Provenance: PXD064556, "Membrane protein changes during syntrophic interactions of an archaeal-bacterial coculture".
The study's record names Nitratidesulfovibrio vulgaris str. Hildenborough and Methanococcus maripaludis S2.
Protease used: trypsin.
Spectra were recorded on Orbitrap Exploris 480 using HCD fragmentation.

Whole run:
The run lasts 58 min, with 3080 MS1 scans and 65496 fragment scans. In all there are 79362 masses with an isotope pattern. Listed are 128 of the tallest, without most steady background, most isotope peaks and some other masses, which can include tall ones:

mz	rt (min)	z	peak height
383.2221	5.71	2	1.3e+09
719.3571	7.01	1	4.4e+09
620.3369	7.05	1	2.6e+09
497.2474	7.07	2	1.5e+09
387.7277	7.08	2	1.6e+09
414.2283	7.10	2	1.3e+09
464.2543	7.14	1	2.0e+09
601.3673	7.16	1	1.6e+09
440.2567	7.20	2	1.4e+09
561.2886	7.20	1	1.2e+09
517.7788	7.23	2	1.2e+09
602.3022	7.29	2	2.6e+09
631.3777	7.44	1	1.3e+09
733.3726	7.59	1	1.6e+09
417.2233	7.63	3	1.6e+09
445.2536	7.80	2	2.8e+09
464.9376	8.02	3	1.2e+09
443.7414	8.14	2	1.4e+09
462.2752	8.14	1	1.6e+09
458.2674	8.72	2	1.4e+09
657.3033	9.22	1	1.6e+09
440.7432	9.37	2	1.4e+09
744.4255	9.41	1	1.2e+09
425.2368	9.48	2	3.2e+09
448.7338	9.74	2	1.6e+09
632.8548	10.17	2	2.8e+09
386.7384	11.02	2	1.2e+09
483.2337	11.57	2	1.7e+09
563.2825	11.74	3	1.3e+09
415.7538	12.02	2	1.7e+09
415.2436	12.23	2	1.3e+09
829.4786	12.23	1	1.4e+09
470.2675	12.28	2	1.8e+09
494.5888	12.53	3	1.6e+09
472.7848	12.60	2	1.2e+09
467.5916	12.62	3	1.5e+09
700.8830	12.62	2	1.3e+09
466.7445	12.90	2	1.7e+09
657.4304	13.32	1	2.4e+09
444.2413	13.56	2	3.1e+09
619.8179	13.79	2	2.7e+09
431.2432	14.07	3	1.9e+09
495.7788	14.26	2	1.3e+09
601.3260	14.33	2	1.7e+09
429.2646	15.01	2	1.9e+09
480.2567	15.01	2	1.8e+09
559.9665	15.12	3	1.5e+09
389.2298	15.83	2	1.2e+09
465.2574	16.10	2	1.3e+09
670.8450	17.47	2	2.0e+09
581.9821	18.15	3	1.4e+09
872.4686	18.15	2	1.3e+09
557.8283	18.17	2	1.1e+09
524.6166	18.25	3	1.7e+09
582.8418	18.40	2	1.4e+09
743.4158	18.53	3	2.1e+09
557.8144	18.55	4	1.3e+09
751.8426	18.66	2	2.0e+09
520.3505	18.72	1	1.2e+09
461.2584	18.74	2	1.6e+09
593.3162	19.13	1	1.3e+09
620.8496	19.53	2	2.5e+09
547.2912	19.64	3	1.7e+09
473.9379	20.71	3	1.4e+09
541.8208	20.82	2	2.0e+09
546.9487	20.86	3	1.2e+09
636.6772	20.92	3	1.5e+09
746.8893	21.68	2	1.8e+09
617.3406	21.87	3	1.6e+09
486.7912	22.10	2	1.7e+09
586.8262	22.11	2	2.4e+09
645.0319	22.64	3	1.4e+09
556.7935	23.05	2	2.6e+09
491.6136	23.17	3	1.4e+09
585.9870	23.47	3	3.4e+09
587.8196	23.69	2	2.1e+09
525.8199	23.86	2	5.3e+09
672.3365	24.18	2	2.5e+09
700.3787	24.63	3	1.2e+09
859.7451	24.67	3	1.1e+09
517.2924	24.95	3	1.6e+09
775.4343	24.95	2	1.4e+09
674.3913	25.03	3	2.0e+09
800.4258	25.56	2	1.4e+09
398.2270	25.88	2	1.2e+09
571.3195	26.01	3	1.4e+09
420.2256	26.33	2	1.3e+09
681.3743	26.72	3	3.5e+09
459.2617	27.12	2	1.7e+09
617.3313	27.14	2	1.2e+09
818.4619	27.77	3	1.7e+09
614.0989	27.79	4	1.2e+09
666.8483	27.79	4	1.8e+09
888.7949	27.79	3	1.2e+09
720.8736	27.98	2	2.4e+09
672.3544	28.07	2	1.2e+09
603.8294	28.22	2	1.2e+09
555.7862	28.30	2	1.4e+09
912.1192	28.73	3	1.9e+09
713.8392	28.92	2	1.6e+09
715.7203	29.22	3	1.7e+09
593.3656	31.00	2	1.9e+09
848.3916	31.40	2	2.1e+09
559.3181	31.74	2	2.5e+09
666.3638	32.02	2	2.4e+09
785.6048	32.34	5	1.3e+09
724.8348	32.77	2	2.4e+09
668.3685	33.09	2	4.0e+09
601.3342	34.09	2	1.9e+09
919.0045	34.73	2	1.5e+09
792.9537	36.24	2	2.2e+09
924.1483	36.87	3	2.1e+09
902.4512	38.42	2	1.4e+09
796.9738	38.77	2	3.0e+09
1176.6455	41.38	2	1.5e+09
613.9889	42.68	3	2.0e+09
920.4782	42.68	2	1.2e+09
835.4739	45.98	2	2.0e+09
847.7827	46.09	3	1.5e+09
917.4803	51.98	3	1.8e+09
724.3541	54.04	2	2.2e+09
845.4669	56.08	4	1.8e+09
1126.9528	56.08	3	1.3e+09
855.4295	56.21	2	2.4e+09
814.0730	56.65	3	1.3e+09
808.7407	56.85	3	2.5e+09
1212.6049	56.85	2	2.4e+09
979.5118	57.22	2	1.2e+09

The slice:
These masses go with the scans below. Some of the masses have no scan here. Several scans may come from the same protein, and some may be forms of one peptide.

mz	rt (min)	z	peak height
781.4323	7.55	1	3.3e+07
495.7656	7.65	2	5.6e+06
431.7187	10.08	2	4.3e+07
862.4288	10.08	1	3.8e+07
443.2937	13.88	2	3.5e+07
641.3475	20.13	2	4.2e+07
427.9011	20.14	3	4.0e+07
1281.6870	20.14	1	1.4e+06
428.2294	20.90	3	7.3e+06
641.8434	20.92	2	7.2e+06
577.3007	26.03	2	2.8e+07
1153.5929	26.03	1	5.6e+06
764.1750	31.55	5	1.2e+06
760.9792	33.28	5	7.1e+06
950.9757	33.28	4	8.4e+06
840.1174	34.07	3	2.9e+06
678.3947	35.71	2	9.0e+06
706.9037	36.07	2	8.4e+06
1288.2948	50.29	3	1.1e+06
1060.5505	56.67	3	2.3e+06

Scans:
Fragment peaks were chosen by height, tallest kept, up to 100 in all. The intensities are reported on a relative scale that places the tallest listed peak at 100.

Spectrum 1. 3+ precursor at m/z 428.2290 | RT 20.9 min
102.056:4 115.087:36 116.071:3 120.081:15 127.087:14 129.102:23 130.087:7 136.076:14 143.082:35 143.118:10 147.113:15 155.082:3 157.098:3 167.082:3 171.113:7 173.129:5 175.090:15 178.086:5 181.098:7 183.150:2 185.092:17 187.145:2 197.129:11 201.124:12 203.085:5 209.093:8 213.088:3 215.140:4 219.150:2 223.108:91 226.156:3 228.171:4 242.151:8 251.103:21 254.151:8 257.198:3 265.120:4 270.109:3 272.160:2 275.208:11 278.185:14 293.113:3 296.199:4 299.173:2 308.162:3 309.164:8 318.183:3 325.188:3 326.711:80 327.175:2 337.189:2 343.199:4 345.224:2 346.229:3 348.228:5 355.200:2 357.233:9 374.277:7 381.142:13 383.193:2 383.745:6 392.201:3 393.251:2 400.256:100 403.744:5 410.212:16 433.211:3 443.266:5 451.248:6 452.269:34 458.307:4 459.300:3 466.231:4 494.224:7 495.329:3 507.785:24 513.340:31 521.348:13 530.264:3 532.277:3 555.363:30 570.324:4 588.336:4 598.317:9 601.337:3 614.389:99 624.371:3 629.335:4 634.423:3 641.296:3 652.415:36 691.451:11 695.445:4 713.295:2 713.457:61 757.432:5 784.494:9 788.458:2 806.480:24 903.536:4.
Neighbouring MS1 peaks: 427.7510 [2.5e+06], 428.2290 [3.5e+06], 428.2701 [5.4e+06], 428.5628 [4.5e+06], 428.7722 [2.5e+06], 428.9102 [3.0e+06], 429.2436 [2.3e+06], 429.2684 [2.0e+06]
Fragment matches: y1 (147.113), y2 (275.208), y3 (374.277), y4 (521.348), y5 (634.423), y6 (691.451), y6++ (346.229), y7 (806.480), y7++ (403.744), y8 (903.536), y8++ (452.269), y10++ (598.317), b2 (251.103), y1-H2O (129.102), y1-NH3 (130.087), y2-H2O (257.198), y9-H2O++ (507.785), a2 (223.108), internal PN[+0.9840]G (270.109), internal GLF (318.183), internal PN[+0.9840]GL (383.193), internal N[+0.9840]GLF (433.211), internal PN[+0.9840]GLF (530.264), internal PN[+0.9840]GLFV (629.335), imm(E) (102.056), imm(F) (120.081), imm(Y) (136.076)
Sequence: SYEPN[+0.9840]GLFVKK, probability 0.99
Source protein: Ornithine carbamoyltransferase (argF, Q6LZS1)

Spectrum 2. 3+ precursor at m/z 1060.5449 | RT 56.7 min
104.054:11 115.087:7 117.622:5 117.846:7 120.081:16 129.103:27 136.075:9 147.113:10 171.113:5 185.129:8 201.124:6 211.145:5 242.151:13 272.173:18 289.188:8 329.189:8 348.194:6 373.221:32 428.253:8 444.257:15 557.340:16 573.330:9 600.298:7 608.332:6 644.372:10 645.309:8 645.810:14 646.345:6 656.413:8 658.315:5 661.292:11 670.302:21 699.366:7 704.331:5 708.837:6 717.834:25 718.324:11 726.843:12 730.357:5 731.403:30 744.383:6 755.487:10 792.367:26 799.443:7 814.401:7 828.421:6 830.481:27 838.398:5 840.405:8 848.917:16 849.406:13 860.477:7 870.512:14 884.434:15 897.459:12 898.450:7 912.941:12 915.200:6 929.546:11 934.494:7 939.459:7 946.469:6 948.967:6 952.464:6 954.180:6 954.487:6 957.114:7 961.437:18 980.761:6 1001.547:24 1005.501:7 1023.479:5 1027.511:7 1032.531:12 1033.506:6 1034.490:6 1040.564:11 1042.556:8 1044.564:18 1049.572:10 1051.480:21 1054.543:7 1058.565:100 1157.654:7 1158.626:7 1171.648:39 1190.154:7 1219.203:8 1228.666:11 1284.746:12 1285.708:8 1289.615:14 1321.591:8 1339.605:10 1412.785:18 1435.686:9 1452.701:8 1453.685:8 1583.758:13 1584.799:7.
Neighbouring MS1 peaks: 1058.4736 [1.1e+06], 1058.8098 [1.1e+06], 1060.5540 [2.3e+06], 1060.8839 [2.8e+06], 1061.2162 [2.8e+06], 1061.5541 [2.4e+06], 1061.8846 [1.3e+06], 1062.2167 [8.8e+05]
Fragment matches: y2 (272.173), y3 (373.221), y4 (444.257), y5 (557.340), y6 (656.413), y7 (755.487), y8 (870.512), y9 (1001.547), y10 (1058.565), y11 (1171.648), y12 (1284.746), y14 (1412.785), y24++ (1228.666), b2 (185.129), b3 (348.194), b10 (1051.480), b13 (1339.605), b14 (1452.701), y10-H2O (1040.564), b13-H2O (1321.591), p-H2O+++ (1054.543), internal IAG (242.151), imm(M) (104.054), imm(F) (120.081), imm(Y) (136.075)
Sequence: LAYFGDGNNVSNSLMIAGAILGMDVVIATPR, probability 0.99
Source protein: Ornithine carbamoyltransferase (argF, Q6LZS1)

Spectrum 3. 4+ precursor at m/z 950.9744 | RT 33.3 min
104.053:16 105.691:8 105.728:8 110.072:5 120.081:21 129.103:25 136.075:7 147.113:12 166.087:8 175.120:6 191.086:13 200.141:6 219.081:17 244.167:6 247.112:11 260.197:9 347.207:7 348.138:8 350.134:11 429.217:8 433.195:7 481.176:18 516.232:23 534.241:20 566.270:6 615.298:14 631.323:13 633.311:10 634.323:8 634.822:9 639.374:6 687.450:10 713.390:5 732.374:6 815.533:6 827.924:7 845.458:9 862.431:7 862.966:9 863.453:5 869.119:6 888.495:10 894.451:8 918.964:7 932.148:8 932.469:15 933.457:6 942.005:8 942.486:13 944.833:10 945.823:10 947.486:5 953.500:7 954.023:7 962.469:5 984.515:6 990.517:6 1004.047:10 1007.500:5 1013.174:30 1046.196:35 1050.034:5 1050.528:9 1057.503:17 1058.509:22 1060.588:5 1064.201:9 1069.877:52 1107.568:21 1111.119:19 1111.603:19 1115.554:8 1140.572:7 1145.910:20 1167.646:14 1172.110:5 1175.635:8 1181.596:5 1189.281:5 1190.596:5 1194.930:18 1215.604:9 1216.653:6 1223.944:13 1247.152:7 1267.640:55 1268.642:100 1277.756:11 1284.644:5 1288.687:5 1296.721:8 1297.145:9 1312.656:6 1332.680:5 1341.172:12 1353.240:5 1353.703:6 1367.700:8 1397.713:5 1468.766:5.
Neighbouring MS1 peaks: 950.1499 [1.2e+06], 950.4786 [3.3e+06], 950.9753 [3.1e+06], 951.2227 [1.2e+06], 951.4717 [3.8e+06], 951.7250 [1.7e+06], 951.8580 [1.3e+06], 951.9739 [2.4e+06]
Fragment matches: y1 (175.120), y3 (347.207), y8 (862.431), y9 (990.517), y11 (1175.635), y13++ (713.390), y16++ (862.966), y18++ (984.515), y19++ (1050.034), y20++ (1115.554), y21++ (1172.110), y22++ (1215.604), y24++ (1312.656), y25++ (1341.172), y25+++ (894.451), y26++ (1397.713), y26+++ (932.148), y28+++ (1013.174), y29+++ (1046.196), y30+++ (1069.877), y31+++ (1107.568), y32+++ (1145.910), y33+++ (1194.930), y34+++ (1223.944), b2 (219.081), b4 (481.176), y17-NH3++ (918.964), b3-H2O (348.138), a2 (191.086), internal SFD (350.134), imm(M) (104.053), imm(H) (110.072), imm(F) (120.081), y19++ isotope (1050.528)
Sequence: MSFDLAVNELGGHSLMMNEGEIHLGKKESIADTAR, probability 0.99
Source protein: Ornithine carbamoyltransferase (argF, Q6LZS1)
Apparently also in the isolation window: GMSGGKITITGNAGSELGEYLKGGTIVIK, charge 3, m/z 951.18; its peaks: y1 (147.113), y2 (260.197), b7 (631.323), b8 (732.374), y8 (815.533), b9 (845.458), y12 (1277.756)

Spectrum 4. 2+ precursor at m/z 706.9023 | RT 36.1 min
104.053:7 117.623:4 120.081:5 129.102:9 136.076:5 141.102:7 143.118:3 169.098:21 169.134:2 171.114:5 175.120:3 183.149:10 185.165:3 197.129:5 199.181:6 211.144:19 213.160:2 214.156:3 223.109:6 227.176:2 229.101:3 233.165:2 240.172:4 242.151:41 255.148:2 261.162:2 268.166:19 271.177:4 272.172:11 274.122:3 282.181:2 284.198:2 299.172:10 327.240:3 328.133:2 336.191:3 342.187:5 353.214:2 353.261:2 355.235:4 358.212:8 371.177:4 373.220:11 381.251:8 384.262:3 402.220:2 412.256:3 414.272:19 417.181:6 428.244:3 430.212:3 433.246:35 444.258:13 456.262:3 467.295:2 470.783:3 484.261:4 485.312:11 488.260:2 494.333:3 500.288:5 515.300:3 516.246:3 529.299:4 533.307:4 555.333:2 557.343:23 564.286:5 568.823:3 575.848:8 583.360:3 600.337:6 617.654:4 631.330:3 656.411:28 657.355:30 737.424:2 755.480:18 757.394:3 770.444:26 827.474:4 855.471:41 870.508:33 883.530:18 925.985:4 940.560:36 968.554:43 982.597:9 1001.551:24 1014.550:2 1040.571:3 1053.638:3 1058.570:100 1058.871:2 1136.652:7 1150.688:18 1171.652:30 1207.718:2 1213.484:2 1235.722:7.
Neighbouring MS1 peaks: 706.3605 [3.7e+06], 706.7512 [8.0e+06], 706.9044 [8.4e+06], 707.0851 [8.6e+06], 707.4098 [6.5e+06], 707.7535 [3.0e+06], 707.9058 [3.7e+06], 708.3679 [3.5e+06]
Relative to scan 2, the neutral mass is about 1766.82 Da lighter. Shared peaks include that scan's y4, y5, y6, y7, y8, y9, y10 and y11.
Fragment matches: y1 (175.120), y2 (272.172), y3 (373.220), y4 (444.258), y5 (557.343), y6 (656.411), y7 (755.480), y8 (870.508), y9 (1001.551), y10 (1058.570), y11 (1171.652), b3 (242.151), b4 (355.235), b5 (412.256), b8 (757.394), y2-NH3 (255.148), a3 (214.156), a4 (327.240), a5 (384.262), internal ILG (284.198), internal LGMD (417.181), imm(M) (104.053)
Sequence: GAILGMDVVIATPR, probability 0.99
Source protein: Ornithine carbamoyltransferase (argF, Q6LZS1)

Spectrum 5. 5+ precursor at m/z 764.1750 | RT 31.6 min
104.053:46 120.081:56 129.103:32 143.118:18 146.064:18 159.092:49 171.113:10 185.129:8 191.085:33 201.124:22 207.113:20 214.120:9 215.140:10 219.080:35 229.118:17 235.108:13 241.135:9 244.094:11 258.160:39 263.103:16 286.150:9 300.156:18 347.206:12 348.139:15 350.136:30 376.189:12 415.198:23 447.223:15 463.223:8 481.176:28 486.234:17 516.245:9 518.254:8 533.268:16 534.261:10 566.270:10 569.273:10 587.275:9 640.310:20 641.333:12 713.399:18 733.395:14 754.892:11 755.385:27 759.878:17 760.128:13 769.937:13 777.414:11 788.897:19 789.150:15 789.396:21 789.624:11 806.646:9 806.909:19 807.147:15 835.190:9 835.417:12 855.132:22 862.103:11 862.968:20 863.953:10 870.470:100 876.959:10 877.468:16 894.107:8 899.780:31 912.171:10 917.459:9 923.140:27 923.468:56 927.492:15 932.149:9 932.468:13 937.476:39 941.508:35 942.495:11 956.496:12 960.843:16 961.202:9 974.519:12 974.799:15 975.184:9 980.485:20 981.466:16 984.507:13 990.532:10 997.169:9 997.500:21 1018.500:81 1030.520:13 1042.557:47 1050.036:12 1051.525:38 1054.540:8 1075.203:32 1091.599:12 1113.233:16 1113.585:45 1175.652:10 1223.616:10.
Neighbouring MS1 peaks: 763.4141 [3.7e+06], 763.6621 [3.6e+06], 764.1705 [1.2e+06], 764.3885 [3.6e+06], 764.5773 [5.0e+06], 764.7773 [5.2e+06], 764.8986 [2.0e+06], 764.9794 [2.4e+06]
Compared with scan 3, the neutral mass is about 15.97 Da heavier. Shared peaks include that scan's b4, y3, y9, y11, y13++, y16++, y18++ and y19++. Moved by the same mass, divided by the ion's charge: that scan's y22++ to 1223.616, y25+++ to 899.780, y26+++ to 937.476, y28+++ to 1018.500, y29+++ to 1051.525.
Fragment matches: y3 (347.206), y5 (533.268), y7 (733.395), y9 (990.532), y11 (1175.652), y13++ (713.399), y14++ (769.937), y16++ (862.968), y17++ (927.492), y18++ (984.507), y19++ (1050.036), y22++ (1223.616), y25+++ (899.780), y26+++ (937.476), y27+++ (980.485), y28+++ (1018.500), y29+++ (1051.525), y30+++ (1075.203), b2 (219.080), b4 (481.176), y5-NH3 (516.245), b3-H2O (348.139), a2 (191.085), internal DLA (300.156), internal SFD (350.136), internal FDL (376.189), internal SFDL (463.223), imm(M) (104.053), imm(F) (120.081)
Sequence: MSFDLAVNELGGHSLM[+15.9949]MNEGEIHLGKKESIADTAR, probability 0.90; or MSFDLAVNELGGHSLMM[+15.9949]NEGEIHLGKKESIADTAR, probability 0.05
The doubt is over which residue is modified.
Source protein: Ornithine carbamoyltransferase (argF, Q6LZS1)
Apparently also in the isolation window: DLWATAPAAIAGQDK, charge 2, m/z 764.40; its peaks: b2 (229.118), b3 (415.198), y4 (447.223), b4 (486.234), y9 (870.470), y10 (941.508), y11 (1042.557)

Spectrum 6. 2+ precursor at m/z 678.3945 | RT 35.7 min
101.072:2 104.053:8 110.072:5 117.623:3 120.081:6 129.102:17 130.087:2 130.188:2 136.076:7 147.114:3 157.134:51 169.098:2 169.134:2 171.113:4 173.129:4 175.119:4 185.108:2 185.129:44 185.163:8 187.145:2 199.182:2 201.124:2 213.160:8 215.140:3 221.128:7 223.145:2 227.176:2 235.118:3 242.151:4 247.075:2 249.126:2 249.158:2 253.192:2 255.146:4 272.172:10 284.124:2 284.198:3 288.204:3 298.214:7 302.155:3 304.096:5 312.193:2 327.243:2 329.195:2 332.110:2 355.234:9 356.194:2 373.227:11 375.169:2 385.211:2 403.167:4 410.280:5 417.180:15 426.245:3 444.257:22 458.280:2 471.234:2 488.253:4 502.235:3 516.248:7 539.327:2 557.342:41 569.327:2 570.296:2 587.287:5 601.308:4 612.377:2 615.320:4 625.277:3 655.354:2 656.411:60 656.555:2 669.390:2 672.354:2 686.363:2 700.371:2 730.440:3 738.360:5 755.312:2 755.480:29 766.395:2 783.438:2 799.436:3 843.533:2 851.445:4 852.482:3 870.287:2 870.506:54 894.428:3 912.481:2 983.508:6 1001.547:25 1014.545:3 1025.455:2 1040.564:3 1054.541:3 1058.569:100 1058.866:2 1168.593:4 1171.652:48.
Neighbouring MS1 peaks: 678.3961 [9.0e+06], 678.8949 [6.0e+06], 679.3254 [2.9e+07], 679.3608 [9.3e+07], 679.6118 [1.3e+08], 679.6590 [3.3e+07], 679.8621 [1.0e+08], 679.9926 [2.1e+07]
Compared with scan 4, the neutral mass is about 57.02 Da lighter. Shared peaks include scan 4's y4, y5, y6, y7, y8, y9, y10 and y11. Shifted by that mass: scan 4's b3 to 185.129 (b2 here), b4 to 298.214 (b3 here), b5 to 355.234 (b4 here), b8 to 700.371 (b7 here).
Fragment matches: y1 (175.119), y2 (272.172), y4 (444.257), y5 (557.342), y6 (656.411), y7 (755.480), y8 (870.506), y9 (1001.547), y10 (1058.569), y11 (1171.652), b2 (185.129), b3 (298.214), b4 (355.234), b6 (601.308), b7 (700.371), b8 (799.436), y2-NH3 (255.146), y3-NH3 (356.194), y4-H2O (426.245), y5-H2O (539.327), y10-H2O (1040.564), a2 (157.134), p-H2O++ (669.390), internal LG (171.113), internal IL-CO (199.182), internal VI (213.160), internal IL (227.176), internal MD (247.075), internal ILG (284.198), internal LGM (302.155), internal GMD (304.096), internal GMDV (403.167), internal LGMD (417.180), imm(M) (104.053)
Sequence: AILGMDVVIATPR, probability 0.99
Source protein: Ornithine carbamoyltransferase (argF, Q6LZS1)

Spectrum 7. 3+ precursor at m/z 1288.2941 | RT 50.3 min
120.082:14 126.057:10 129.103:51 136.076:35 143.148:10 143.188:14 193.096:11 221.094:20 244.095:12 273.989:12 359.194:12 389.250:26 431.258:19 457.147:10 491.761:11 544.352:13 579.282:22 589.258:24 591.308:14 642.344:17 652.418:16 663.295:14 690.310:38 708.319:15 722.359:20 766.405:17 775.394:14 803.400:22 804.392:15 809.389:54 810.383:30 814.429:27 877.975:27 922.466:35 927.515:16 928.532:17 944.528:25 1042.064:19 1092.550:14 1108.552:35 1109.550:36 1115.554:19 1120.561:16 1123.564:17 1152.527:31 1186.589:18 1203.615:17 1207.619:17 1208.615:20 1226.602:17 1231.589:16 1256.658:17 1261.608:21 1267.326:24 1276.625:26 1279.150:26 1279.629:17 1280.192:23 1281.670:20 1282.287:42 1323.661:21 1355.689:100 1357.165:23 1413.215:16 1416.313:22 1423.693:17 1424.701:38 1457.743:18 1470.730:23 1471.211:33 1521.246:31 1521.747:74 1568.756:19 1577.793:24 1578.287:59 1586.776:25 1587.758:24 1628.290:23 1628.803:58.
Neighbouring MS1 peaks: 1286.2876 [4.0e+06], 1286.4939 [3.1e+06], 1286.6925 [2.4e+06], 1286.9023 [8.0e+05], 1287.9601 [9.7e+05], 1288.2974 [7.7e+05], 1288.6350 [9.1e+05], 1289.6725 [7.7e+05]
Fragment matches: y3 (389.250), y5 (591.308), y6 (722.359), y7 (809.389), y9 (1108.552), y10 (1207.619), y12 (1423.693), y13 (1586.776), b2 (221.094), b7 (708.319), b9 (922.466), b11 (1152.527), y1-H2O (129.103), y13-H2O (1568.756), b6-H2O (589.258), b7-H2O (690.310), b8-H2O (803.400), b24-NH3++ (1261.608), a2 (193.096), internal GEG (244.095), internal GSLT (359.194), imm(Y) (136.076), y9 isotope (1109.550), y10 isotope (1208.615), y12 isotope (1424.701)
Sequence: YGEGSLTLTDDPEIAAKDADVLYTDVWISMSDKNK with an M+2 precursor, probability 0.90
Source protein: Ornithine carbamoyltransferase (argF, Q6LZS1)

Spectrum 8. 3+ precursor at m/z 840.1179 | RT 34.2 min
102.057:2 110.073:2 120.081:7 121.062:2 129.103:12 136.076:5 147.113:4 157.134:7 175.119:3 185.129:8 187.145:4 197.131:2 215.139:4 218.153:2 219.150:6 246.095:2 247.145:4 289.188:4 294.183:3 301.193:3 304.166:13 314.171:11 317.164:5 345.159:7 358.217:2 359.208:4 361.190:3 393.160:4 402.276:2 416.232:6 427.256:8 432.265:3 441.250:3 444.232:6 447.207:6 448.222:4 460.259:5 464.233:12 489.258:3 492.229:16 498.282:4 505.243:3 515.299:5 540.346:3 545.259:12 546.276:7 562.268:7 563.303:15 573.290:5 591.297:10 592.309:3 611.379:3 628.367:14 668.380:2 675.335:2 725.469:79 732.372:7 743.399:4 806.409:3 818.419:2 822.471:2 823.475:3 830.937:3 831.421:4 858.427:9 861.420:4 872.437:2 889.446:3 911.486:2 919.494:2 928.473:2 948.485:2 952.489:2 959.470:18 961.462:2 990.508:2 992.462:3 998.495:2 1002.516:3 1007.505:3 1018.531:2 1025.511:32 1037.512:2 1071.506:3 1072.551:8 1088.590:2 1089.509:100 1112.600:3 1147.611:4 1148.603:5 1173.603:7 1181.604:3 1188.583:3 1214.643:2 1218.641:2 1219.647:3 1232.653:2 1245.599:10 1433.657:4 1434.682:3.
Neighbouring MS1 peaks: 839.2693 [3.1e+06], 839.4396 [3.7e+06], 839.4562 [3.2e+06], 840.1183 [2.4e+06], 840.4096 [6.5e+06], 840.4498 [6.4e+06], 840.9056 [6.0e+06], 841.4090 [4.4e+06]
Fragment matches: y1 (147.113), y2 (218.153), y3 (289.188), y4 (402.276), y6 (628.367), y7 (743.399), y8 (858.427), y9 (959.470), y10 (1072.551), y11 (1173.603), b2 (185.129), b3 (314.171), b4 (427.256), b5 (540.346), b6 (611.379), b10 (1088.590), b12 (1232.653), y1-H2O (129.103), b12-H2O (1214.643), a2 (157.134), imm(E) (102.057), imm(Y) (136.076)
Sequence: ALEIIAKYGEGSLTLTDDPEIAAK, probability 0.99
Source protein: Ornithine carbamoyltransferase (argF, Q6LZS1)
Apparently also in the isolation window: VFGMGVPMEGLGGPM[+15.9949]GK, charge 2, m/z 840.40; its peaks: b2 (247.145), b3 (304.166), y4 (448.222), b5 (492.229), y5 (505.243), y6 (562.268), b6 (591.297), y8 (732.372), y9 (861.420), y10 (992.462), y11 (1089.509), y12 (1188.583), y13 (1245.599), y15 (1433.657)

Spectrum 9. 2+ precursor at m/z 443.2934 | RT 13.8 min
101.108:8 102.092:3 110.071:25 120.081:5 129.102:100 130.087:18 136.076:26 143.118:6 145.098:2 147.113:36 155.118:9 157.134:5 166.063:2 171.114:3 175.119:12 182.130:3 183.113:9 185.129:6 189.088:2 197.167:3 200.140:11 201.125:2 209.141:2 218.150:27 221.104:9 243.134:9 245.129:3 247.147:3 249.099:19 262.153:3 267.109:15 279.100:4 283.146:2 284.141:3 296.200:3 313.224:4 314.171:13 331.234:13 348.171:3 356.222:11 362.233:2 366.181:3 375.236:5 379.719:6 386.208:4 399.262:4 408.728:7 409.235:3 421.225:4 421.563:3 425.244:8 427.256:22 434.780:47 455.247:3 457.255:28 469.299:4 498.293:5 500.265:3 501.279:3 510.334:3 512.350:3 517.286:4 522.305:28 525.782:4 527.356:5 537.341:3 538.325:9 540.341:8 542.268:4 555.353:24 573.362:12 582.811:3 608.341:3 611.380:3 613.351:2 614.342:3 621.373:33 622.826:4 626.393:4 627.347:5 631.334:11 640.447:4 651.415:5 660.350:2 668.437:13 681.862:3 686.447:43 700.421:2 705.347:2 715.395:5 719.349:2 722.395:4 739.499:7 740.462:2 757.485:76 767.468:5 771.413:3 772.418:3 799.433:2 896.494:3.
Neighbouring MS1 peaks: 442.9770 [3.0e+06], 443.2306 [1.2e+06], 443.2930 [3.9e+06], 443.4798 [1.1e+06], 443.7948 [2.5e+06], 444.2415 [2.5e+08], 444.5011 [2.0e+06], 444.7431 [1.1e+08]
Fragment matches: y1 (147.113), y2 (218.150), y3 (331.234), y5 (573.362), y6 (686.447), y7 (757.485), b2 (200.140), b3 (313.224), b5 (555.353), b6 (668.437), y1-H2O (129.102), y1-NH3 (130.087), y2-NH3 (201.125), y7-NH3 (740.462), b2-H2O (182.130), b2-NH3 (183.113), b3-NH3 (296.200), b4-NH3 (425.244), b5-H2O (537.341), b5-NH3 (538.325), b6-NH3 (651.415), a1 (101.108), a5 (527.356), p-NH3++ (434.780), internal ALE (314.171), internal LEI (356.222), internal ALEI (427.256)
Sequence: KALEIIAK, probability 0.99
Source protein: Ornithine carbamoyltransferase (argF, Q6LZS1)
Apparently also in the isolation window: EHVFLSR, charge 2, m/z 444.24; its peaks: y1 (175.119), y2 (262.153), b2 (267.109), b3 (366.181), y3 (375.236), y4 (522.305), y5 (621.373)

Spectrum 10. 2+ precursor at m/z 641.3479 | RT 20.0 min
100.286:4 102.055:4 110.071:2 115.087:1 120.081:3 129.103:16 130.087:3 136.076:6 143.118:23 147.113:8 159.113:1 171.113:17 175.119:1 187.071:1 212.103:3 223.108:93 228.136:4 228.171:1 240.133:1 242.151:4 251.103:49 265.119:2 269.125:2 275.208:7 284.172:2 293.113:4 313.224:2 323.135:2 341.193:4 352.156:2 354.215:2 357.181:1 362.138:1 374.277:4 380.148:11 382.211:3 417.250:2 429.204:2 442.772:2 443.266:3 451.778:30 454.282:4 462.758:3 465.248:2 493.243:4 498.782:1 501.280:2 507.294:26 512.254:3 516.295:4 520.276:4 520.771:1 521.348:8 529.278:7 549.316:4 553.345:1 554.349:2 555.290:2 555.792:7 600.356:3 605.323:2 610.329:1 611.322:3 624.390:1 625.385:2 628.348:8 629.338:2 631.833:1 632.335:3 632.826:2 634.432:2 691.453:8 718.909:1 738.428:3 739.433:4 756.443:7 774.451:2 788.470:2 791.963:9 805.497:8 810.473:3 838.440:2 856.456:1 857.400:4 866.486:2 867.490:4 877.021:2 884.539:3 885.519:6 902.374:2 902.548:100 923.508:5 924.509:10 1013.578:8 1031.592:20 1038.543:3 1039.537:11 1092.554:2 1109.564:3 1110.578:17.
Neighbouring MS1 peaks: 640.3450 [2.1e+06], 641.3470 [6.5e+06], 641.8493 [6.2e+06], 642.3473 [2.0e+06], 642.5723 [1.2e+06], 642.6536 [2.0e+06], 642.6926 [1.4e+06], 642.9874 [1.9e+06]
Against scan 1, this peptide measures about 0.98 Da lighter. Shared peaks include that scan's b2, y1, y2, y3, y4, y5 and y6. Shifted by that mass, divided by the ion's charge: scan 1's y7 to 805.497, y8 to 902.548, y8++ to 451.778.
Fragment matches: y1 (147.113), y2 (275.208), y3 (374.277), y4 (521.348), y5 (634.432), y6 (691.453), y7 (805.497), y8 (902.548), y8++ (451.778), y9 (1031.592), y9++ (516.295), b2 (251.103), b3 (380.148), y1-H2O (129.103), y1-NH3 (130.087), y7-NH3 (788.470), y8-NH3 (885.519), y8-NH3++ (443.266), y9-H2O (1013.578), y9-H2O++ (507.294), b3-H2O (362.138), a2 (223.108), p-H2O++ (632.335), internal GL-CO (143.118), internal GL (171.113), internal PN (212.103), internal VK (228.171), internal YE-CO (265.119), internal PNG (269.125), internal YE (293.113), internal PNGL (382.211), internal GLFV (417.250), internal PNGLF (529.278), internal PNGLFV (628.348), imm(E) (102.055), imm(F) (120.081), imm(Y) (136.076)
Sequence: SYEPNGLFVKK, probability 0.99
Source protein: Ornithine carbamoyltransferase (argF, Q6LZS1)

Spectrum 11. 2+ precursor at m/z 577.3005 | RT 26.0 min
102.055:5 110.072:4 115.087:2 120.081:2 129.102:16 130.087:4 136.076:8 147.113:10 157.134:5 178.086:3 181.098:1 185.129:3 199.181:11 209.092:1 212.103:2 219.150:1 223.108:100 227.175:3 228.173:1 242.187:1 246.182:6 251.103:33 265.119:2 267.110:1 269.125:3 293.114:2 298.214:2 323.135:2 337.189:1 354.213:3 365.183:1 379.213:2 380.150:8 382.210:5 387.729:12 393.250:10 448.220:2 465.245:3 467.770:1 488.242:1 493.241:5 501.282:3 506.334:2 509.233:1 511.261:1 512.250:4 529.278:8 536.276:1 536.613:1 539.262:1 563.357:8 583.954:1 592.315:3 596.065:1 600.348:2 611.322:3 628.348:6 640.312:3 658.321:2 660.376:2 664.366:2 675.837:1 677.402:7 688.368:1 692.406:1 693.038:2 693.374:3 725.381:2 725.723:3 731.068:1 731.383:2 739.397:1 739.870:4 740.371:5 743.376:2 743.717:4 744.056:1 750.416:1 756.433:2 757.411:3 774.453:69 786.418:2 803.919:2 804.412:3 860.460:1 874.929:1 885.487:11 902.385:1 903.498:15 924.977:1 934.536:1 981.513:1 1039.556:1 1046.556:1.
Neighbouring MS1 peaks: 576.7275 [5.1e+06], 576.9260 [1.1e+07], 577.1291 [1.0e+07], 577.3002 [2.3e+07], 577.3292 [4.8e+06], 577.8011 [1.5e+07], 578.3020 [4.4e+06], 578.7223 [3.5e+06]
Compared with scan 10, this peptide measures about 128.09 Da lighter. The peaks in common include that scan's b2, b3 and y1. Moved by the same mass: that scan's y3 to 246.182 (y2 here), y4 to 393.250 (y3 here), y5 to 506.334 (y4 here), y6 to 563.357 (y5 here), y7 to 677.402 (y6 here).
Fragment matches: y1 (147.113), y2 (246.182), y3 (393.250), y4 (506.334), y5 (563.357), y6 (677.402), y7 (774.453), y7++ (387.729), y8 (903.498), b2 (251.103), b3 (380.150), y1-H2O (129.102), y1-NH3 (130.087), y2-H2O (228.173), y6-NH3 (660.376), y7-NH3++ (379.213), y8-H2O (885.487), a2 (223.108), internal PN (212.103), internal YE-CO (265.119), internal PNG (269.125), internal YE (293.114), internal PNGL (382.210), internal PNGLF (529.278), internal PNGLFV (628.348), imm(E) (102.055), imm(F) (120.081), imm(Y) (136.076)
Sequence: SYEPNGLFVK, probability 0.99
Source protein: Ornithine carbamoyltransferase (argF, Q6LZS1)

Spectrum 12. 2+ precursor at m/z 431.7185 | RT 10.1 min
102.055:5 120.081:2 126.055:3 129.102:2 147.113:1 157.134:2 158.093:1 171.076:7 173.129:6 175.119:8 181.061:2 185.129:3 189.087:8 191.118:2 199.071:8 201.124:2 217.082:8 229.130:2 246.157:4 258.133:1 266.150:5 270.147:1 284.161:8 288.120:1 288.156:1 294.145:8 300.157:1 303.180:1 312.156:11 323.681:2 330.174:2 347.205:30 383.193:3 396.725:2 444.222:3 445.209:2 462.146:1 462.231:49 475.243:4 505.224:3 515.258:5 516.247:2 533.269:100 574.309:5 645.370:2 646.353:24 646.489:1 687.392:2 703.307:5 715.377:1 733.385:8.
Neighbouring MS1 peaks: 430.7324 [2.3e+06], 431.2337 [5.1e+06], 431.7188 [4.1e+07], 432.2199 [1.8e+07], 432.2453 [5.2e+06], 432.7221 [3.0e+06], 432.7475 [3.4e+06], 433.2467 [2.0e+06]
Against scan 5, this peptide measures about 2954.42 Da lighter. Shared peaks include that scan's y3, y5 and y7.
Fragment matches: y1 (175.119), y2 (246.157), y3 (347.205), y4 (462.231), y5 (533.269), y6 (646.353), y6++ (323.681), y7 (733.385), b2 (217.082), y1-NH3 (158.093), y2-NH3 (229.130), y3-NH3 (330.174), y4-H2O (444.222), y4-NH3 (445.209), y5-H2O (515.258), y5-NH3 (516.247), y5-H2O++ (258.133), y7-H2O (715.377), b2-H2O (199.071), b3-H2O (312.156), b4-H2O (383.193), a1 (102.055), a2 (189.087), internal IA-CO (157.134), internal SI-CO (173.129), internal IA (185.129), internal SI (201.124), internal ADT (288.120), internal IAD (300.157)
Sequence: ESIADTAR, probability 0.99
Source protein: Ornithine carbamoyltransferase (argF, Q6LZS1)

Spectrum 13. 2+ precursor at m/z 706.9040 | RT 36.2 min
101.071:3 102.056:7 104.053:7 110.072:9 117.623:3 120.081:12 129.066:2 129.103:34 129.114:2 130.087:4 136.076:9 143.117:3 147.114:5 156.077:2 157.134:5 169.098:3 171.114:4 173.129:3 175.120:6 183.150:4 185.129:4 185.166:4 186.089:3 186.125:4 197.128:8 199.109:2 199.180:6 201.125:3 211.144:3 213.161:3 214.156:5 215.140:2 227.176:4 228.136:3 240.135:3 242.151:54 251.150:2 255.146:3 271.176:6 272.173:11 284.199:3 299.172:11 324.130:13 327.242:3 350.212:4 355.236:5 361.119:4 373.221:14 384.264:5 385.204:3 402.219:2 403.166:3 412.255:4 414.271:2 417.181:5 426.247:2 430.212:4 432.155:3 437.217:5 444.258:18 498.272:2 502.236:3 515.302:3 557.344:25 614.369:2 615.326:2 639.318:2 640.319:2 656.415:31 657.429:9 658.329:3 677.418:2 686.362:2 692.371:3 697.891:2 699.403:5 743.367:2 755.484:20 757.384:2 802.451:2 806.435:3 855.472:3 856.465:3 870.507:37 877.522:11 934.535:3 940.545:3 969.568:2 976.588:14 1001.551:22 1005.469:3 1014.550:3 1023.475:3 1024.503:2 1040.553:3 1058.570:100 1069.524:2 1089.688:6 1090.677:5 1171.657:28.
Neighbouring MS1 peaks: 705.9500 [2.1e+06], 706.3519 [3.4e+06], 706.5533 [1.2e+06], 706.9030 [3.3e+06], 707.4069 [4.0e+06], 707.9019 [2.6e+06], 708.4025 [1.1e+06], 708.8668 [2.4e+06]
The same precursor as scan 4 and at about the same time. Shared peaks include scan 4's y4, y5, y6, y7, y8, y9, y10 and y11.
Fragment matches: y1 (175.120), y2 (272.173), y3 (373.221), y4 (444.258), y5 (557.344), y6 (656.415), y7 (755.484), y8 (870.507), y9 (1001.551), y10 (1058.570), y11 (1171.657), b2 (129.066), b3 (242.151), b4 (355.236), b5 (412.255), b7 (658.329), b9 (856.465), y2-NH3 (255.146), y4-H2O (426.247), y10-H2O (1040.553), b7-H2O (640.319), a2 (101.071), a3 (214.156), a4 (327.242), a5 (384.264), internal LG-CO (143.117), internal AI-CO (157.134), internal LG (171.114), internal AI (185.129), internal VI-CO (185.166), internal TP (199.109), internal IL-CO (199.180), internal VI (213.161), internal IL (227.176), internal ILG (284.199), internal GMDV (403.166), internal LGMD (417.181), imm(M) (104.053), imm(R) (129.114)
Sequence: GAILGMDVVIATPR, probability 0.99
Source protein: Ornithine carbamoyltransferase (argF, Q6LZS1)

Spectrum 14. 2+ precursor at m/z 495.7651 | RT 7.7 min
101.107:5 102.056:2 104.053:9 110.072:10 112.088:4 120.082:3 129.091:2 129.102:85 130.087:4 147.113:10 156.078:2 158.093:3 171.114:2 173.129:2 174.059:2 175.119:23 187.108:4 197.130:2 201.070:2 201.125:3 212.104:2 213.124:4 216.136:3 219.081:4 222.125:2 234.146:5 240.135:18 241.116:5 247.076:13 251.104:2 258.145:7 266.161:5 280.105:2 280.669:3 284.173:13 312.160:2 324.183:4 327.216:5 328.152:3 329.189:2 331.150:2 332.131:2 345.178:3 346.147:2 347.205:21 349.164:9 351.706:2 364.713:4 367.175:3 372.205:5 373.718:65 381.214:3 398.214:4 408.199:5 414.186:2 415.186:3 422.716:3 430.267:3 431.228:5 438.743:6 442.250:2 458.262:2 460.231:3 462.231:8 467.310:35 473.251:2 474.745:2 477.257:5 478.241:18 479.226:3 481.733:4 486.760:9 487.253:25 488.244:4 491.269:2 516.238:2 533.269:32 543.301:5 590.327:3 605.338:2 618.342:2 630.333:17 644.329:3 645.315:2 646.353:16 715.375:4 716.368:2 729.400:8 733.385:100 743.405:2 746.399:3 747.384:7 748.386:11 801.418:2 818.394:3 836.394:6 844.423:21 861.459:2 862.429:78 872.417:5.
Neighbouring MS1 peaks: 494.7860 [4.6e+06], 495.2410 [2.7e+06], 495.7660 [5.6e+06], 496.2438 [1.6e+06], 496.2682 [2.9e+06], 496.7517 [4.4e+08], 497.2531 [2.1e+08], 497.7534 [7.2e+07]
Relative to scan 12, the neutral mass is about 128.09 Da heavier. Recurring here: scan 12's y1, y3, y4, y5, y6 and y7. Moved by the same mass: scan 12's b2 to 345.178 (b3 here).
Fragment matches: y1 (175.119), y3 (347.205), y4 (462.231), y5 (533.269), y6 (646.353), y7 (733.385), y8 (862.429), b2 (258.145), b3 (345.178), b4 (458.262), b6 (644.329), y1-NH3 (158.093), y5-NH3 (516.238), y7-H2O (715.375), y8-H2O (844.423), y8-H2O++ (422.716), b2-H2O (240.135), b2-NH3 (241.116), b3-NH3 (328.152), a1 (101.107), a4 (430.267), p-H2O++ (486.760), p-NH3++ (487.253), internal SI-CO (173.129), internal SI (201.125), imm(E) (102.056), imm(R-NH3) (112.088)
Sequence: KESIADTAR, probability 0.99
Source protein: Ornithine carbamoyltransferase (argF, Q6LZS1)

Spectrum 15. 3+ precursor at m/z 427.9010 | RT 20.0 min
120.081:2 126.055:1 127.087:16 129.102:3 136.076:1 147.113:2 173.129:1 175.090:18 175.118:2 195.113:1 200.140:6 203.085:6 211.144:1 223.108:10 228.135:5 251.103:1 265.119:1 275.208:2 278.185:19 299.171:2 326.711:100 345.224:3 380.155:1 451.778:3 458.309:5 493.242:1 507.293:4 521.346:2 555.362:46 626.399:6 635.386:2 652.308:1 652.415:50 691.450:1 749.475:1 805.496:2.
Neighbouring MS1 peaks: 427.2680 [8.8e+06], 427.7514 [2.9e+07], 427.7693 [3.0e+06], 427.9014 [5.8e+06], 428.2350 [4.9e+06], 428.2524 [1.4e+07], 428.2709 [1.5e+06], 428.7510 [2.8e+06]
The same neutral mass as scan 10, in a different charge state and at about the same time. The peaks in common include that scan's b2, y1, y2, y4, y6, y7 and y8++.
Fragment matches: y1 (147.113), y2 (275.208), y4 (521.346), y6 (691.450), y7 (805.496), y8++ (451.778), b2 (251.103), y1-H2O (129.102), y9-H2O++ (507.293), a2 (223.108), imm(F) (120.081), imm(Y) (136.076)
Sequence: SYEPNGLFVKK, probability 0.90
Source protein: Ornithine carbamoyltransferase (argF, Q6LZS1)

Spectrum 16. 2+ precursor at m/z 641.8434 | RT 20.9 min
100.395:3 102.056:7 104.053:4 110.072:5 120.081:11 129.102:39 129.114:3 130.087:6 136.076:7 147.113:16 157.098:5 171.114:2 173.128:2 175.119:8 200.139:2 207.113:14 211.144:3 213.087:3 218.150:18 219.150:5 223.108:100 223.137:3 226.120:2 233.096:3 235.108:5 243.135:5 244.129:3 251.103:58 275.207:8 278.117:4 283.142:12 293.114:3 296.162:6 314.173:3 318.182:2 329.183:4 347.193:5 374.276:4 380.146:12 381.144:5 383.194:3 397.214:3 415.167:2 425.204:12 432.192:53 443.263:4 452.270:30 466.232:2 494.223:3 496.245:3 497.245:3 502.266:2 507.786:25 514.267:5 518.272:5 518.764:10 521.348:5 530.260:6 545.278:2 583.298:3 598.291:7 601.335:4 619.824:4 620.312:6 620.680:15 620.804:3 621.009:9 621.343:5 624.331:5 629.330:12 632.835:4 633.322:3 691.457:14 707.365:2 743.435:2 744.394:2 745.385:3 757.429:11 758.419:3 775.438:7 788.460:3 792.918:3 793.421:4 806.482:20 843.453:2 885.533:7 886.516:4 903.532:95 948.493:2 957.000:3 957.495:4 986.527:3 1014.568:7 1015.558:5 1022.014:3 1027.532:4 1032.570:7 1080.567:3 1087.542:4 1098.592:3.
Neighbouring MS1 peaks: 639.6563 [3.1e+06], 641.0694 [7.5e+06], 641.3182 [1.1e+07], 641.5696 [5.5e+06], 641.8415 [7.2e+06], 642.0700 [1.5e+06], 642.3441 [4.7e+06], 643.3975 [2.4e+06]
The same neutral mass as scan 1, in a different charge state and at about the same time. Recurring here: scan 1's y1, y2, y3, y4, y6, y7, y8 and y8++.
Fragment matches: y1 (147.113), y2 (275.207), y3 (374.276), y4 (521.348), y6 (691.457), y7 (806.482), y8 (903.532), y8++ (452.270), y9 (1032.570), b2 (251.103), b3 (380.146), y1-H2O (129.102), y1-NH3 (130.087), y8-NH3 (886.516), y9-H2O (1014.568), y9-NH3 (1015.558), y9-H2O++ (507.786), b2-H2O (233.096), a2 (223.108), p-H2O++ (632.835), p-NH3++ (633.322), internal GL (171.114), internal PN[+0.9840] (213.087), internal YE (293.114), internal GLF (318.182), internal PN[+0.9840]GL (383.194), internal PN[+0.9840]GLF (530.260), internal PN[+0.9840]GLFV (629.330), imm(E) (102.056), imm(F) (120.081), imm(Y) (136.076)
Sequence: SYEPN[+0.9840]GLFVKK, probability 0.99
Source protein: Ornithine carbamoyltransferase (argF, Q6LZS1)

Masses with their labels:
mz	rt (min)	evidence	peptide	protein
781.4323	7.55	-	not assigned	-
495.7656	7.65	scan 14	KESIADTAR	argF
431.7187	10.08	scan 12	ESIADTAR	argF
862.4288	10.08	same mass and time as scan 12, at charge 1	ESIADTAR	argF
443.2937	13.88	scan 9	KALEIIAK	argF
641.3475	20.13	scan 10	SYEPNGLFVKK	argF
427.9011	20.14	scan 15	SYEPNGLFVKK	argF
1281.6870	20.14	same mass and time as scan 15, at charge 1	SYEPNGLFVKK	argF
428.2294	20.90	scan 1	SYEPN[+0.9840]GLFVKK	argF
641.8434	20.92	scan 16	SYEPN[+0.9840]GLFVKK	argF
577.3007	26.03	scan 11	SYEPNGLFVK	argF
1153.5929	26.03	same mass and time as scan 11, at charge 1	SYEPNGLFVK	argF
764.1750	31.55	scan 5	MSFDLAVNELGGHSLM[+15.9949]MNEGEIHLGKKESIADTAR (site uncertain)	argF
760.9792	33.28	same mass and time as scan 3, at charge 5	MSFDLAVNELGGHSLMMNEGEIHLGKKESIADTAR	argF
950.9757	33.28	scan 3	MSFDLAVNELGGHSLMMNEGEIHLGKKESIADTAR	argF
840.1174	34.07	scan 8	ALEIIAKYGEGSLTLTDDPEIAAK	argF
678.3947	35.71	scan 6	AILGMDVVIATPR	argF
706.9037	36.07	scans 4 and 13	GAILGMDVVIATPR	argF
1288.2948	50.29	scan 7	YGEGSLTLTDDPEIAAKDADVLYTDVWISMSDKNK with an M+2 precursor	argF
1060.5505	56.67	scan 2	LAYFGDGNNVSNSLMIAGAILGMDVVIATPR	argF

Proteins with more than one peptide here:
- Scans 1, 2, 3, 4, 5, 6, 7, 8, 9, 10, 11, 12, 13, 14, 15 and 16: 11 peptides of Ornithine carbamoyltransferase (argF, Q6LZS1). These scans cover residues 52-86 and 148-231 of its 304 residues.